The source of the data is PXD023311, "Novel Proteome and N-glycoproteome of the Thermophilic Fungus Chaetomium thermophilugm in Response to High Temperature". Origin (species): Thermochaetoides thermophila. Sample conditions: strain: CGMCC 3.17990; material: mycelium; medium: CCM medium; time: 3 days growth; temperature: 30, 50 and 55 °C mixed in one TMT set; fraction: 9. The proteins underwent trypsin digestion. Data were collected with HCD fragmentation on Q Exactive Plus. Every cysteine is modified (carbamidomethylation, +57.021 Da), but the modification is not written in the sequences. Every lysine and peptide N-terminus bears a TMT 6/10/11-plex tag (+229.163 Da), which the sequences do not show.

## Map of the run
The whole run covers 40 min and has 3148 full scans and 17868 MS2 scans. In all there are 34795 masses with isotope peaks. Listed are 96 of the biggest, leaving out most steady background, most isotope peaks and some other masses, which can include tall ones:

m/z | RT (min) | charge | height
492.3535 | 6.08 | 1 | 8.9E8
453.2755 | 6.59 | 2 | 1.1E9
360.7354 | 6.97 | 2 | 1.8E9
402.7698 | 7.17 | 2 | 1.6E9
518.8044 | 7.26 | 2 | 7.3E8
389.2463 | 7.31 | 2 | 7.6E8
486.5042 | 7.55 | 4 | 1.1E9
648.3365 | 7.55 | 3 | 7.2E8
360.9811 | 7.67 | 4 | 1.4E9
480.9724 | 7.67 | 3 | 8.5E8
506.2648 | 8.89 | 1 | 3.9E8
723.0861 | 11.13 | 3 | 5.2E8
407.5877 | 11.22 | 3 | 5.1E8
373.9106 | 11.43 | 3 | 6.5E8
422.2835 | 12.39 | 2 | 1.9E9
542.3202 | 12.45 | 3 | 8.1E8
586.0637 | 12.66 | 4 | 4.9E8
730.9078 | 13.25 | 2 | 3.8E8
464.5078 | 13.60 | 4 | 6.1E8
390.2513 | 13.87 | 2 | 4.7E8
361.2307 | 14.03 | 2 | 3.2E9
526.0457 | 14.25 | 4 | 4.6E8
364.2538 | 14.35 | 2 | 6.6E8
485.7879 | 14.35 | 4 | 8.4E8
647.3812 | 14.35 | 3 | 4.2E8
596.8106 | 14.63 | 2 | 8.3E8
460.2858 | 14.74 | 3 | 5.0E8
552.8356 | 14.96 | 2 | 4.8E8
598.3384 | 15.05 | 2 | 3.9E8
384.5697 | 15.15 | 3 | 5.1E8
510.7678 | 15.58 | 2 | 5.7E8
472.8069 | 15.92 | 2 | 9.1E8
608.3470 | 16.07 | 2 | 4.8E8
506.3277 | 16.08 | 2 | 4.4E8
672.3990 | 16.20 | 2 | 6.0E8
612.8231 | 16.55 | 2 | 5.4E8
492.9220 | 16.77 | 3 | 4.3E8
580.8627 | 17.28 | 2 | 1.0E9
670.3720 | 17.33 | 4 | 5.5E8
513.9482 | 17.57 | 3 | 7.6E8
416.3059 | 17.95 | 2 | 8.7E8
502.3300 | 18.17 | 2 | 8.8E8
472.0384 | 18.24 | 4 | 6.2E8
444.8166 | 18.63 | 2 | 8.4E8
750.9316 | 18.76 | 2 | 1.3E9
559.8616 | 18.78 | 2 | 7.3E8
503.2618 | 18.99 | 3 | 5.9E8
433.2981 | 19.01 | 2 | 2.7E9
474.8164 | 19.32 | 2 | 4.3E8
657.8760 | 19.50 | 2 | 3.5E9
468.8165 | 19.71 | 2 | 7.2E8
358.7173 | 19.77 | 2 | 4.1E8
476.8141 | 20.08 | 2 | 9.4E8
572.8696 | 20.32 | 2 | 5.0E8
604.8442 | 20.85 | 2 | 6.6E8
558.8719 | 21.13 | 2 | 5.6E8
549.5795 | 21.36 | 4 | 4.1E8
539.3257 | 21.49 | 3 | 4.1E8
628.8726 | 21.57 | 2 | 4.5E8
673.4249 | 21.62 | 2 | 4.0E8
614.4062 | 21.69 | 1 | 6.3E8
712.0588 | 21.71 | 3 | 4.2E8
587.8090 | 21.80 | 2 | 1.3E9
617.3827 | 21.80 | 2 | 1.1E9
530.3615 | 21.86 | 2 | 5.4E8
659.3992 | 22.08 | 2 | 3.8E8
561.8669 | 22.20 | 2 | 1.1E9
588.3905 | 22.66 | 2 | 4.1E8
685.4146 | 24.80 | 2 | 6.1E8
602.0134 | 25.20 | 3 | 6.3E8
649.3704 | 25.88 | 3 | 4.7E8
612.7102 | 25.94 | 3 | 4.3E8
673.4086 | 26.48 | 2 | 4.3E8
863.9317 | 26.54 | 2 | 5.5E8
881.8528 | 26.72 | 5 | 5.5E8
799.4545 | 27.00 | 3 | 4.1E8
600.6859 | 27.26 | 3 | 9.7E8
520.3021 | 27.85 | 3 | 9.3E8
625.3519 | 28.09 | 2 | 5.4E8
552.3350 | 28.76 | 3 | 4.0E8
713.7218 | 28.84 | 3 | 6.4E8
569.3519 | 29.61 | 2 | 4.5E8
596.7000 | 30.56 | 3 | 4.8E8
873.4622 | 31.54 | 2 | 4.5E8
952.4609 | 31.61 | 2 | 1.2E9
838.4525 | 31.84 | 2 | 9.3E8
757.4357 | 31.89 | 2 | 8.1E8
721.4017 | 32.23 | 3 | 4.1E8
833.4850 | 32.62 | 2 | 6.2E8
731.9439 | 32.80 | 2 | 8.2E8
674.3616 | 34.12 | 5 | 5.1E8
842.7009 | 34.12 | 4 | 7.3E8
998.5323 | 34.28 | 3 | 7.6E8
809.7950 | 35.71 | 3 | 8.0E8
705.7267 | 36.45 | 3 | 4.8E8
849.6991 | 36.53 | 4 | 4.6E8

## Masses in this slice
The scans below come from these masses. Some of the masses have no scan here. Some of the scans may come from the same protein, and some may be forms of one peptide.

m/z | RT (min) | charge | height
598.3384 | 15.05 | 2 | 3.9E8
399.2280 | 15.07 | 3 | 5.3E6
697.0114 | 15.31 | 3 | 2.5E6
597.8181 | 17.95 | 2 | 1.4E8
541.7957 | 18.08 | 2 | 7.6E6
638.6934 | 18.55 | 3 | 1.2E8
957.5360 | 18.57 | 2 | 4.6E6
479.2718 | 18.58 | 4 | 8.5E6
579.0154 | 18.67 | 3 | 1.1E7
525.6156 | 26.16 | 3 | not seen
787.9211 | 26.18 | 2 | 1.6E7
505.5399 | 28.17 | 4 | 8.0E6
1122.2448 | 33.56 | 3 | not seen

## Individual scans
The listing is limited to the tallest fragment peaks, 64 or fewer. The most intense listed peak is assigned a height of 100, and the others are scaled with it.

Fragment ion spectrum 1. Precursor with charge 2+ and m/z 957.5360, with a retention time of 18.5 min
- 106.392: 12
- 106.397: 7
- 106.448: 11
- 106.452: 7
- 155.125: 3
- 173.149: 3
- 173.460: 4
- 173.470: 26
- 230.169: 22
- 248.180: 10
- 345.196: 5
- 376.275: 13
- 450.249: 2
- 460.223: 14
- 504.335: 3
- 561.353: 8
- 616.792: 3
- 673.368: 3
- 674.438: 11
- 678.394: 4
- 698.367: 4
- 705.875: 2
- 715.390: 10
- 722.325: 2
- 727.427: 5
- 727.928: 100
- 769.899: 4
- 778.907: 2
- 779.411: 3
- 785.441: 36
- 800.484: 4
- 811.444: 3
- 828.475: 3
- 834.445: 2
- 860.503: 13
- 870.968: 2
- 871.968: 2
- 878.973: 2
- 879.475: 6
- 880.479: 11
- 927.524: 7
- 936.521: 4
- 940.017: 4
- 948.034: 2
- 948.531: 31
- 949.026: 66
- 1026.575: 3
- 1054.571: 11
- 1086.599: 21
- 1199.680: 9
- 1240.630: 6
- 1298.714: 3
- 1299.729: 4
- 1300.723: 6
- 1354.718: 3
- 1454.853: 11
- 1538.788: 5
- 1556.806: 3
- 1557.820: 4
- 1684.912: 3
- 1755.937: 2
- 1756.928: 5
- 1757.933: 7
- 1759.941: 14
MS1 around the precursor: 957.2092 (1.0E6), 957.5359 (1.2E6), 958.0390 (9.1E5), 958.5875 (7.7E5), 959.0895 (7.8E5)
Peptide call: DDVRLPEGELGQK
Match probability: 99%
Assignments:
230.169: cleaved tag
345.196: b1
376.275: y1
460.223: b2
504.335: y2
561.353: y3
674.438: y4
678.394: y10++
698.367: b4-NH3
705.875: b11++
715.390: b4
727.928: y11++
769.899: b12++
785.441: y12++
800.484: a5
811.444: b5-NH3
828.475: b5
860.503: y6
948.531: prec-H2O++
949.026: prec-NH3++
1026.575: a7
1054.571: b7
1086.599: y8
1199.680: y9
1240.630: b9
1454.853: y11
1538.788: b12

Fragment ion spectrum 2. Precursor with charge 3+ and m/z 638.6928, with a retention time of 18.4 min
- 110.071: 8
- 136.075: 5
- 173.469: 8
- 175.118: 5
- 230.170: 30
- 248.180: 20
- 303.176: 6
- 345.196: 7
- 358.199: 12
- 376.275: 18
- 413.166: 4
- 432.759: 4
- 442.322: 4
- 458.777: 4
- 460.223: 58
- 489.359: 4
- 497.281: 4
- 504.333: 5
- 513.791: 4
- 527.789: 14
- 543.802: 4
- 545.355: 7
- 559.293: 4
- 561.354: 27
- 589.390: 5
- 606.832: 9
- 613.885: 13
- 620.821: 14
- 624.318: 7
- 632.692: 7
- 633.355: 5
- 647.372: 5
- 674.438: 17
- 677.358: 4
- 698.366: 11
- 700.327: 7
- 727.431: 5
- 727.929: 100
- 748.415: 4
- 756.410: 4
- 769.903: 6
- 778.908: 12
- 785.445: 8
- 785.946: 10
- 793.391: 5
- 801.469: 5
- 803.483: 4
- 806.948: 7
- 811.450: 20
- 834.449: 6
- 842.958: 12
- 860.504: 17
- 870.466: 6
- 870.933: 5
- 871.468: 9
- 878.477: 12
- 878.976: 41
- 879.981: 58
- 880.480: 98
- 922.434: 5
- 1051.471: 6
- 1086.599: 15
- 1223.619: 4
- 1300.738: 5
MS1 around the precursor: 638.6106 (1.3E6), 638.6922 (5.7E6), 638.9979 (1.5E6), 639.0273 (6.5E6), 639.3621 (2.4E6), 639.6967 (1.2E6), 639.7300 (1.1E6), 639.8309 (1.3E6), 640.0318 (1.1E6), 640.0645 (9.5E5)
The same neutral mass as scan 1, in a different charge state and at about the same time. Recurring here: that scan's y1, y2, y3, y4, y6, y8, y11++ and y12++.
Peptide call: DDVRLPEGELGQK
Match probability: 99%
Assignments:
230.170: cleaved tag
345.196: b1
358.199: b4++
376.275: y1
413.166: int. PEGE
460.223: b2
504.333: y2
527.789: b7++
543.802: y8++
559.293: b3
561.354: y3
620.821: b9++
632.692: prec-H2O+++
674.438: y4
677.358: b10++
698.366: b4-NH3
727.929: y11++
769.903: b12++
785.445: y12++
785.946: y12++ 13C
803.483: y5
811.450: b5-NH3
860.504: y6
1086.599: y8
1223.619: b9-NH3

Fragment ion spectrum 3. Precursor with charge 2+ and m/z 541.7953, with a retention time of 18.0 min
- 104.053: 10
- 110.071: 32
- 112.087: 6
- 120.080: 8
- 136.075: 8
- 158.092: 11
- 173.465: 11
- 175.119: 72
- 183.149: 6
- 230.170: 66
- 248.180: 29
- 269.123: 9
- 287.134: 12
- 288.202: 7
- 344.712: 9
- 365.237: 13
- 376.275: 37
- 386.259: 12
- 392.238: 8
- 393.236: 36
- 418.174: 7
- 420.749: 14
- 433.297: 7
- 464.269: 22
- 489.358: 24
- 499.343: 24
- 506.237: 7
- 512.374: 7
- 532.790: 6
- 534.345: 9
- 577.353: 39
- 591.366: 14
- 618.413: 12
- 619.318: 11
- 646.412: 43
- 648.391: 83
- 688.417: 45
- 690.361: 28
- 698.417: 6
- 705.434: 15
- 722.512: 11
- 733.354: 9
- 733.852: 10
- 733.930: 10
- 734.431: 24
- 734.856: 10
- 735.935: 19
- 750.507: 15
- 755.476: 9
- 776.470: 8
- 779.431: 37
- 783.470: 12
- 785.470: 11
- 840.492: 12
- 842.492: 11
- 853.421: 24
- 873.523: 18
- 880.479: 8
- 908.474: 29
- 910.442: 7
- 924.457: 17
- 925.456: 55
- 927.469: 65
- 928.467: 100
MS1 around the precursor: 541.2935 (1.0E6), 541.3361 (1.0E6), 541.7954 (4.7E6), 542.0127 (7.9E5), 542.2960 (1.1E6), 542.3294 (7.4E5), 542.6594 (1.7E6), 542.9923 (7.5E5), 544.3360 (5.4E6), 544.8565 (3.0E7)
Peptide call: YALAMER
Match probability: 99%
Assignments:
104.053: Imm-M
112.087: Imm-R-NH3
136.075: Imm-Y
158.092: y1-NH3
175.119: y1
230.170: cleaved tag
287.134: y2-NH3
365.237: a1
393.236: b1
418.174: y3-NH3
464.269: b2
506.237: y4
532.790: prec-H2O++
577.353: b3
619.318: y5
648.391: b4
690.361: y6
779.431: b5
880.479: a6
908.474: b6

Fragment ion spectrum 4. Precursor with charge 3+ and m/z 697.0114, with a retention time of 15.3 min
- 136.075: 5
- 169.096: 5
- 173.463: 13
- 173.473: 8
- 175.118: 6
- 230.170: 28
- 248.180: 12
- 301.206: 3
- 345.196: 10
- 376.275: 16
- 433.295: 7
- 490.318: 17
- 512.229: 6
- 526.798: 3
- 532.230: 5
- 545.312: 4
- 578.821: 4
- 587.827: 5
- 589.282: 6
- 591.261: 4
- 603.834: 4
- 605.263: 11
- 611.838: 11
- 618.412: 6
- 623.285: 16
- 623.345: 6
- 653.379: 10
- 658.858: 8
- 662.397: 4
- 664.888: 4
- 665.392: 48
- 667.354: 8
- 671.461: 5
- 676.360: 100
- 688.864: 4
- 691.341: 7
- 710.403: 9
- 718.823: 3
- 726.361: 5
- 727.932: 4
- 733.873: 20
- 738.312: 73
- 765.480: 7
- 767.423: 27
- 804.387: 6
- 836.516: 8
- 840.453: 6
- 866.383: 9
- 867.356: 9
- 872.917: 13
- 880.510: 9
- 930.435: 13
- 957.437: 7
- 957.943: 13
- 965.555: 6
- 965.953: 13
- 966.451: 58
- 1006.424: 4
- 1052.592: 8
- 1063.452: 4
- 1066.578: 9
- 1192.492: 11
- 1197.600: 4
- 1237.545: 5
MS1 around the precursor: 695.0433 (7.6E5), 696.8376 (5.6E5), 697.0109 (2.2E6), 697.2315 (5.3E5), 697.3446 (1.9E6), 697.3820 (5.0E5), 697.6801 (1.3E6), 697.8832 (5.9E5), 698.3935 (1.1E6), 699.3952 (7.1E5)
Peptide call: DYDDERGEIGGYGGK
Match probability: 99%
Assignments:
136.075: Imm-Y
230.170: cleaved tag
345.196: b1
376.275: y1
433.295: y2
490.318: y3
512.229: b6++
532.230: b7-NH3++
605.263: b8++
611.838: y10++
623.285: b3
653.379: y4
667.354: y11-H2O++
676.360: y11++
691.341: prec-NH3+++
710.403: y5
718.823: b11++
733.873: y12++
738.312: b4
767.423: y6
867.356: b5
872.917: y14++
880.510: y7
1006.424: b6-NH3
1063.452: b7-NH3
1066.578: y9
1192.492: b8-NH3

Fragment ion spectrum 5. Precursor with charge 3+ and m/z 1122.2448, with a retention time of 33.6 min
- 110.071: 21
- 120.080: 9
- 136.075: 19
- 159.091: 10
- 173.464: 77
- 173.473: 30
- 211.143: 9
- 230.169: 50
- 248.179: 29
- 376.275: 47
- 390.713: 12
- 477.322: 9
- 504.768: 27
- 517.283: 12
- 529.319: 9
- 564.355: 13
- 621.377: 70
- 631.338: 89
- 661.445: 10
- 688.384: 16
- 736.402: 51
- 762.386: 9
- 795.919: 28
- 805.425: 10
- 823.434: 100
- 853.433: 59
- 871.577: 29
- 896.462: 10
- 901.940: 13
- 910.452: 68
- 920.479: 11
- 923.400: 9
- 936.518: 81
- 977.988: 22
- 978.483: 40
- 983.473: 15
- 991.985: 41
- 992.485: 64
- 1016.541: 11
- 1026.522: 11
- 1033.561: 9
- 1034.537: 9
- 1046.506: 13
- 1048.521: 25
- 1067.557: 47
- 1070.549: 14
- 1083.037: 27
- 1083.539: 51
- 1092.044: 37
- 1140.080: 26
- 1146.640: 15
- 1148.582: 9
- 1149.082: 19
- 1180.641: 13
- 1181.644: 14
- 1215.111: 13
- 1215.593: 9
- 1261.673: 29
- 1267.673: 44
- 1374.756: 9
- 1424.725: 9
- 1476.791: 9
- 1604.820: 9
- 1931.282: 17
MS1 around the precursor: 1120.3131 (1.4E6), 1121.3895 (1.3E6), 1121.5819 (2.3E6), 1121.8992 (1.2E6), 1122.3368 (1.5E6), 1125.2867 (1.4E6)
Peptide call: RNEYQLIDITDDNYLSLMLSDGSTK at M+2
Match probability: 99%
Assignments:
136.075: Imm-Y
230.169: cleaved tag
376.275: y1
477.322: y2
517.283: b6++
564.355: y3
621.377: y4
631.338: b8++
736.402: y5
795.919: b11++
805.425: y6-H2O
823.434: y6
853.433: b12++
901.940: b13-NH3++
910.452: b13++
920.479: b5
936.518: y7
983.473: b14-NH3++
991.985: b14++
992.485: b14++ 13C
1016.541: b6-NH3
1033.561: b6
1048.521: b15++
1067.557: y8
1083.037: b16-H2O++
1083.539: b16-NH3++
1092.044: b16++
1140.080: b17-NH3++
1146.640: b7
1148.582: b17++
1149.082: b17++ 13C
1180.641: y9
1181.644: y9 13C
1261.673: b8
1267.673: y10
1374.756: b9

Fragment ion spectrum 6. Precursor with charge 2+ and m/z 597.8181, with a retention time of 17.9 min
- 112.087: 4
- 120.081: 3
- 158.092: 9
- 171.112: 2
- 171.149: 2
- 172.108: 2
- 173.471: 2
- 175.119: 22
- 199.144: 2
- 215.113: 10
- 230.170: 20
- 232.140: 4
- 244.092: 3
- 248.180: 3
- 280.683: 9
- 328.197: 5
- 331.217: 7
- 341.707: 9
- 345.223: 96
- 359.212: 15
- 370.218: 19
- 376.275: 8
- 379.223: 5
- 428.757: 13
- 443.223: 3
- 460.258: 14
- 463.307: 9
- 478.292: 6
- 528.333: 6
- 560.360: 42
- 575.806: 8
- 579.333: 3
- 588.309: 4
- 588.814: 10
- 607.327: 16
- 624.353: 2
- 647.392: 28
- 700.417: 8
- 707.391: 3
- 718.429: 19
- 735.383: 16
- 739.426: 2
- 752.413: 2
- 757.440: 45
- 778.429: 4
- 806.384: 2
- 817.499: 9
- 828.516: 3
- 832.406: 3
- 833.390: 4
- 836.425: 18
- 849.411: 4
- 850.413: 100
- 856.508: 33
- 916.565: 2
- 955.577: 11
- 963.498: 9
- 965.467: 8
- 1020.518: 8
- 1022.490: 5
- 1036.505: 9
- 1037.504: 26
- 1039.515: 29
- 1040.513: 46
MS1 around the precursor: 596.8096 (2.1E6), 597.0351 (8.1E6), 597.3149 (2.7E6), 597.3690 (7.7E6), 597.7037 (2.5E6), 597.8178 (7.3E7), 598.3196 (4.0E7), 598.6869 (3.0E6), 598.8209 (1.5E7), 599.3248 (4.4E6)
Peptide call: ETFQDLGR
Match probability: 99%
Assignments:
112.087: Imm-R-NH3
120.081: Imm-F
158.092: y1-NH3
171.112: int. LG
175.119: y1
215.113: y2-NH3
230.170: cleaved tag
232.140: y2
244.092: int. QD
328.197: y3-NH3
331.217: a1
345.223: y3
359.212: b1
443.223: y4-NH3
460.258: b2
579.333: a3
588.309: y5
588.814: prec-H2O++
607.327: b3
707.391: a4
735.383: b4
832.406: b5-H2O
833.390: b5-NH3
836.425: y7
850.413: b5
963.498: b6
1020.518: b7

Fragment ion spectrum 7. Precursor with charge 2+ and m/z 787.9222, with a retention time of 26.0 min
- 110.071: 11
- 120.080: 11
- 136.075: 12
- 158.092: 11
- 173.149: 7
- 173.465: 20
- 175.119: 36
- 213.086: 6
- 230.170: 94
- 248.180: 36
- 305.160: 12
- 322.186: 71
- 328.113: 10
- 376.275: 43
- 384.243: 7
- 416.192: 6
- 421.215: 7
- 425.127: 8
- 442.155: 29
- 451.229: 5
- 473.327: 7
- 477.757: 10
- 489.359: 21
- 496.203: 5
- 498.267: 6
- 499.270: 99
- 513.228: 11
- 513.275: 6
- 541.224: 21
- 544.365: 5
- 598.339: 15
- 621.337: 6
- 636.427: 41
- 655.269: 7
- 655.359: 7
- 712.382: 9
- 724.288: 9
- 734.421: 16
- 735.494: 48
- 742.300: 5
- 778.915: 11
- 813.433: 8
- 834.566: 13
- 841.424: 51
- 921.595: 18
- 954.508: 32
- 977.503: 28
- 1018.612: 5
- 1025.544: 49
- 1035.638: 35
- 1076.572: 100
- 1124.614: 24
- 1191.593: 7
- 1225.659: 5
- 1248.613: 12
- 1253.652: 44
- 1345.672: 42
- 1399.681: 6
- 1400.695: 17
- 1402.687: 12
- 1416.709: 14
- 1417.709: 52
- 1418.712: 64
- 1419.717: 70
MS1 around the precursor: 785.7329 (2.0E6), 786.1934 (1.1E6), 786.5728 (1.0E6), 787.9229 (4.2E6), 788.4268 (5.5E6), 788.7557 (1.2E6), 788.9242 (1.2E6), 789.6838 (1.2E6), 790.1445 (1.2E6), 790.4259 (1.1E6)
Peptide call: PGDVGGELAVEFR
Match probability: 99%
Assignments:
120.080: Imm-F
158.092: y1-NH3
175.119: y1
230.170: cleaved tag
305.160: y2-NH3
322.186: y2
384.243: b2
451.229: y3
499.270: b3
598.339: b4
621.337: y5
655.359: b5
712.382: b6
734.421: y6
778.915: prec-H2O++
813.433: a7
841.424: b7
954.508: b8
977.503: y9
1025.544: b9
1076.572: y10
1124.614: b10
1191.593: y11
1225.659: a11
1248.613: y12
1253.652: b11

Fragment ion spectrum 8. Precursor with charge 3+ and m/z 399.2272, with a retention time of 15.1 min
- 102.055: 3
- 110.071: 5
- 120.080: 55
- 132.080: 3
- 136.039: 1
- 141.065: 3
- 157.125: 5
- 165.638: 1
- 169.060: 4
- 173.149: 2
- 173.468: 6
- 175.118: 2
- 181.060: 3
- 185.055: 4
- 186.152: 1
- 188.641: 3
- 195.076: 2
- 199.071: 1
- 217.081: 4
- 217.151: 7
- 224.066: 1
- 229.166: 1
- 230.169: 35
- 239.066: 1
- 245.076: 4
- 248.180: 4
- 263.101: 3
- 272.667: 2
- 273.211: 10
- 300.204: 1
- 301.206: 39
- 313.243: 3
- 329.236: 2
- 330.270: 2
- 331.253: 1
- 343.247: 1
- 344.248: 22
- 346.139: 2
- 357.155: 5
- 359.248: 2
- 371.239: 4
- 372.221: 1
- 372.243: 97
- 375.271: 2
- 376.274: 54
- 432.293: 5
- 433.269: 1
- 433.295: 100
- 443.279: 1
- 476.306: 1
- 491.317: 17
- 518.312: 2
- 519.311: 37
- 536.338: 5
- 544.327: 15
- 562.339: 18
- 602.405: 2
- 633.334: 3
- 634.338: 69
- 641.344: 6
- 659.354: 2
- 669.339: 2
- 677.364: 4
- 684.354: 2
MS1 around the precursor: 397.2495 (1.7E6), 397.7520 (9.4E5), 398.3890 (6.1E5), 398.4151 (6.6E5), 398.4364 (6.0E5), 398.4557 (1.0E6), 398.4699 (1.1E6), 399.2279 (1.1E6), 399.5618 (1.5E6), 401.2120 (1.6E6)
Peptide call: AAFDEGK
Match probability: 98%
Assignments:
102.055: Imm-E
120.080: Imm-F
188.641: y1++
217.081: int. DE-CO
217.151: y2++
230.169: cleaved tag
245.076: int. DE
263.101: int. FD
272.667: y3-H2O++
273.211: a1
301.206: b1
344.248: a2
359.248: y1-NH3
372.243: b2
376.274: y1
433.295: y2
491.317: a3
519.311: b3
544.327: y3-H2O
562.339: y3
634.338: b4
659.354: y4-H2O
677.364: y4

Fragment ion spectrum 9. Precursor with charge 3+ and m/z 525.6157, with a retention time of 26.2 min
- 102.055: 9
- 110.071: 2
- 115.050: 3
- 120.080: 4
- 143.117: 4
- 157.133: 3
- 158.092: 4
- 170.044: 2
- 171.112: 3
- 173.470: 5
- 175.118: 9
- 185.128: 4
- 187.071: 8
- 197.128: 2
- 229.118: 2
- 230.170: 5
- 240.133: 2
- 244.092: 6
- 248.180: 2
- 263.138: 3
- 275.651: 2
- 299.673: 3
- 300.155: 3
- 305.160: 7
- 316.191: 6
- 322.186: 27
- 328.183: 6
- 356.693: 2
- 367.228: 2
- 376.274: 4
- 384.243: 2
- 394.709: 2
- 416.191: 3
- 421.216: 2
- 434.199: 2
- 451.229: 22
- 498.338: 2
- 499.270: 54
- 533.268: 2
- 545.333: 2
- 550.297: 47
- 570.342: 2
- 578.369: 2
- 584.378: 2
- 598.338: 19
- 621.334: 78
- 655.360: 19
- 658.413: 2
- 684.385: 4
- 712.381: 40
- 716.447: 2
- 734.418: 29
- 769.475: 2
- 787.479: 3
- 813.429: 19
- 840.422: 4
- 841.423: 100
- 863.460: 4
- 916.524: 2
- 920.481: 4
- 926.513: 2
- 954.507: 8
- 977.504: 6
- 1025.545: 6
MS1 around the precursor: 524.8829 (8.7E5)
Same neutral mass as scan 7, in a different charge state and at about the same time. Recurring here: that scan's b8, b9, y1, y2, y3, y5, y6 and y9.
Peptide call: PGDVGGELAVEFR
Match probability: 99%
Assignments:
102.055: Imm-E
115.050: int. GG
120.080: Imm-F
143.117: int. AV-CO
157.133: int. LA-CO
158.092: y1-NH3
171.112: int. AV
175.118: y1
185.128: int. LA
187.071: int. GE
229.118: int. VE
230.170: cleaved tag
244.092: int. GGE
275.651: y4++
300.155: int. GEL
305.160: y2-NH3
322.186: y2
384.243: b2
434.199: y3-NH3
451.229: y3
499.270: b3
533.268: y4-NH3
550.297: y4
570.342: a4
598.338: b4
621.334: y5
655.360: b5
684.385: a6
712.381: b6
734.418: y6
813.429: a7
841.423: b7
863.460: y7
920.481: y8
926.513: a8
954.507: b8
977.504: y9
1025.545: b9

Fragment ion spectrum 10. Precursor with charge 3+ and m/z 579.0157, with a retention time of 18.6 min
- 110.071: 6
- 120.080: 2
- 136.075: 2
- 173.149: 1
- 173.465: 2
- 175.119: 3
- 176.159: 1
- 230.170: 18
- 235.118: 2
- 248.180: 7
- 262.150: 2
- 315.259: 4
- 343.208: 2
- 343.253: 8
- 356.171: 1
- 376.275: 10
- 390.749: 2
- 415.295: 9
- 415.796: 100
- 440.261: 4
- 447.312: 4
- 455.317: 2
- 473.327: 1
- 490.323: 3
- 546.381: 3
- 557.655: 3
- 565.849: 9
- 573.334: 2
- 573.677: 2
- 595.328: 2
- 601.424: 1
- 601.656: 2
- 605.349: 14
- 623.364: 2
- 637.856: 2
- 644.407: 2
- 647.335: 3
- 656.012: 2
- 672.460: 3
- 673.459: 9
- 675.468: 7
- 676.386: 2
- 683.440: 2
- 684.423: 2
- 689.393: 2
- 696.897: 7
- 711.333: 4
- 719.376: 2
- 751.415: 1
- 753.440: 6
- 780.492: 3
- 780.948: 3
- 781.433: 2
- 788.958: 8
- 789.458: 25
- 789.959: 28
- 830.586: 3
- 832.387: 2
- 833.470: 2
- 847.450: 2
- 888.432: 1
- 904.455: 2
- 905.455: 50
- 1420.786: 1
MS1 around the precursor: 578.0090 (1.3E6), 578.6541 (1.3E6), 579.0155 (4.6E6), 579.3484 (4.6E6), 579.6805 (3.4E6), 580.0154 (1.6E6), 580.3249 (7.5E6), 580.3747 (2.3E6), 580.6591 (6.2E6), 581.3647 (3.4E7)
Peptide call: LFDANDPKK
Match probability: 90%
Assignments:
120.080: Imm-F
230.170: cleaved tag
315.259: a1
343.253: b1
376.275: y1
415.796: y3++
455.317: int. PK
490.323: b2
565.849: y6++
605.349: b3
623.364: y7++
676.386: b4
696.897: y8++
830.586: y3
888.432: b6-NH3
905.455: b6

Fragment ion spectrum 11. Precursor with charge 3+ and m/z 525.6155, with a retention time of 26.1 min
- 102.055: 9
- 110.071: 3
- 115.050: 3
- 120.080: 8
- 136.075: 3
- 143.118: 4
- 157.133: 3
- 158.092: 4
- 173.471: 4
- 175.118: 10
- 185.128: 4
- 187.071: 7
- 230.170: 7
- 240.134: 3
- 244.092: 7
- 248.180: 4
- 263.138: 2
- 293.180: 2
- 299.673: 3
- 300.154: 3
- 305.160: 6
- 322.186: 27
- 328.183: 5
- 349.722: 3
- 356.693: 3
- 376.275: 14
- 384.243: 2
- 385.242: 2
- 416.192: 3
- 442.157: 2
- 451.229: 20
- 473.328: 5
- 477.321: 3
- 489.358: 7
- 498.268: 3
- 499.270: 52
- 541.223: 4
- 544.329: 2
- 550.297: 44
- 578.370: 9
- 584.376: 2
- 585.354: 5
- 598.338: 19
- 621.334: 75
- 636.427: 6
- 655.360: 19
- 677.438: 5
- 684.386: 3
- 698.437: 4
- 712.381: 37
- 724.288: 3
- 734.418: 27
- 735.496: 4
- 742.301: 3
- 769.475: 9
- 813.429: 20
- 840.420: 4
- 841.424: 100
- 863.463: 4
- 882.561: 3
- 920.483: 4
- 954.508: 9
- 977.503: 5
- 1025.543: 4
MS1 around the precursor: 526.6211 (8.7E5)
The same precursor as scan 9 and at about the same time. Shared peaks include scan 9's y2, y3, y4, y5, y6, y7, y8 and y9.
Peptide call: PGDVGGELAVEFR
Match probability: 99%
Assignments:
102.055: Imm-E
115.050: int. GG
120.080: Imm-F
157.133: int. LA-CO
158.092: y1-NH3
175.118: y1
185.128: int. LA
187.071: int. GE
230.170: cleaved tag
244.092: int. GGE
300.154: int. GEL
305.160: y2-NH3
322.186: y2
384.243: b2
451.229: y3
499.270: b3
550.297: y4
598.338: b4
621.334: y5
655.360: b5
684.386: a6
712.381: b6
734.418: y6
813.429: a7
841.424: b7
863.463: y7
920.483: y8
954.508: b8
977.503: y9
1025.543: b9

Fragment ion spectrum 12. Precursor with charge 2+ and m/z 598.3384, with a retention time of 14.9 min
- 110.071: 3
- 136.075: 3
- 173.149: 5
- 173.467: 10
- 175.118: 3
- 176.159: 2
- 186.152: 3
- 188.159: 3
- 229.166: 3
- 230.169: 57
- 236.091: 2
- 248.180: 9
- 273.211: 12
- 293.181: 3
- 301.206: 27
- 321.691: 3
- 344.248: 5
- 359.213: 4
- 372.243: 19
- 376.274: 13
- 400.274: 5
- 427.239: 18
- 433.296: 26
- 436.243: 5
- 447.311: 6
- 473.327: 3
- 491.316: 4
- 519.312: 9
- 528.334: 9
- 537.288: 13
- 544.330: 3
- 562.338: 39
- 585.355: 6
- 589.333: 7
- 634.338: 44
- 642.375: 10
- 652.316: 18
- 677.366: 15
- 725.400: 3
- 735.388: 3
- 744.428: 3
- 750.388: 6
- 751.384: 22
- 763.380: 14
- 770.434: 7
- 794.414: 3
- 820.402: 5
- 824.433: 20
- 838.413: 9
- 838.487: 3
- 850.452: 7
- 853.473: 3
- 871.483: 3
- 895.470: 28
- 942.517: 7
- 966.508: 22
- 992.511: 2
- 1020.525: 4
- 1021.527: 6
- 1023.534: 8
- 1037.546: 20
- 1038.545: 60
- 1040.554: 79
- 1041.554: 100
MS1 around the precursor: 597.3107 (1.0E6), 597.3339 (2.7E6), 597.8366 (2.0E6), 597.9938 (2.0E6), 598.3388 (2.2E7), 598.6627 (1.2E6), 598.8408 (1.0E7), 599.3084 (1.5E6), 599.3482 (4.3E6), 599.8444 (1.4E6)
Same neutral mass as scan 8, in a different charge state and at about the same time. The peaks in common include scan 8's b1, b2, b3, b4, y1, y2, y3 and y4.
Peptide call: AAFDEGK
Match probability: 99%
Assignments:
230.169: cleaved tag
273.211: a1
301.206: b1
344.248: a2
372.243: b2
376.274: y1
433.296: y2
491.316: a3
519.312: b3
544.330: y3-H2O
562.338: y3
589.333: prec-H2O++
634.338: b4
677.366: y4
735.388: a5
763.380: b5
820.402: b6
824.433: y5
895.470: y6

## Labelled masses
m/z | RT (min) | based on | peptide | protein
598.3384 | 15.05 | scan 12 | AAFDEGK | Eukaryotic translation initiation factor 5A (G0S8G5)
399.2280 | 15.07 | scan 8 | AAFDEGK | Eukaryotic translation initiation factor 5A (G0S8G5)
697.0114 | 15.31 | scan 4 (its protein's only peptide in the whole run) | DYDDERGEIGGYGGK | Histone-binding protein RBBP4-like N-terminal domain-containing protein (G0S7Q9) (rests on one peptide)
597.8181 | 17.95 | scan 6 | ETFQDLGR | Putative golgi vesicle protein (G0S5H3)
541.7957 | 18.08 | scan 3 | YALAMER | Putative golgi vesicle protein (G0S5H3)
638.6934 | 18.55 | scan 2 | DDVRLPEGELGQK | Eukaryotic translation initiation factor 5A (G0S8G5)
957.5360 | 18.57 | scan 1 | DDVRLPEGELGQK | Eukaryotic translation initiation factor 5A (G0S8G5)
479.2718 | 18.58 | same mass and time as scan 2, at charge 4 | DDVRLPEGELGQK | Eukaryotic translation initiation factor 5A (G0S8G5)
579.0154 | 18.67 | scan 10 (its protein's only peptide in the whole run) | LFDANDPKK | Mitochondrial import inner membrane translocase subunit TIM16 (G0S956) (rests on one peptide)
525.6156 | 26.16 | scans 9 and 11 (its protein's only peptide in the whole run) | PGDVGGELAVEFR | Uncharacterized protein (G0S715) (rests on one peptide)
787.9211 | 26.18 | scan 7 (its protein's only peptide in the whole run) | PGDVGGELAVEFR | Uncharacterized protein (G0S715) (rests on one peptide)
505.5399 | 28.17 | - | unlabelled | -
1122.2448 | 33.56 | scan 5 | RNEYQLIDITDDNYLSLMLSDGSTK at M+2 | Eukaryotic translation initiation factor 5A (G0S8G5)

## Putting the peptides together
- Scans 1, 2, 5, 8 and 12: 3 peptides of Eukaryotic translation initiation factor 5A (CTHT_0029800, G0S8G5, Chaetomium thermophilum). These scans cover residues 90-127 and 130-136 of its 160 residues.
- Scans 3 and 6: 2 peptides of Putative golgi vesicle protein (CTHT_0032960, G0S5H3, Chaetomium thermophilum). These scans cover residues 83-90 and 159-165 of its 321 residues.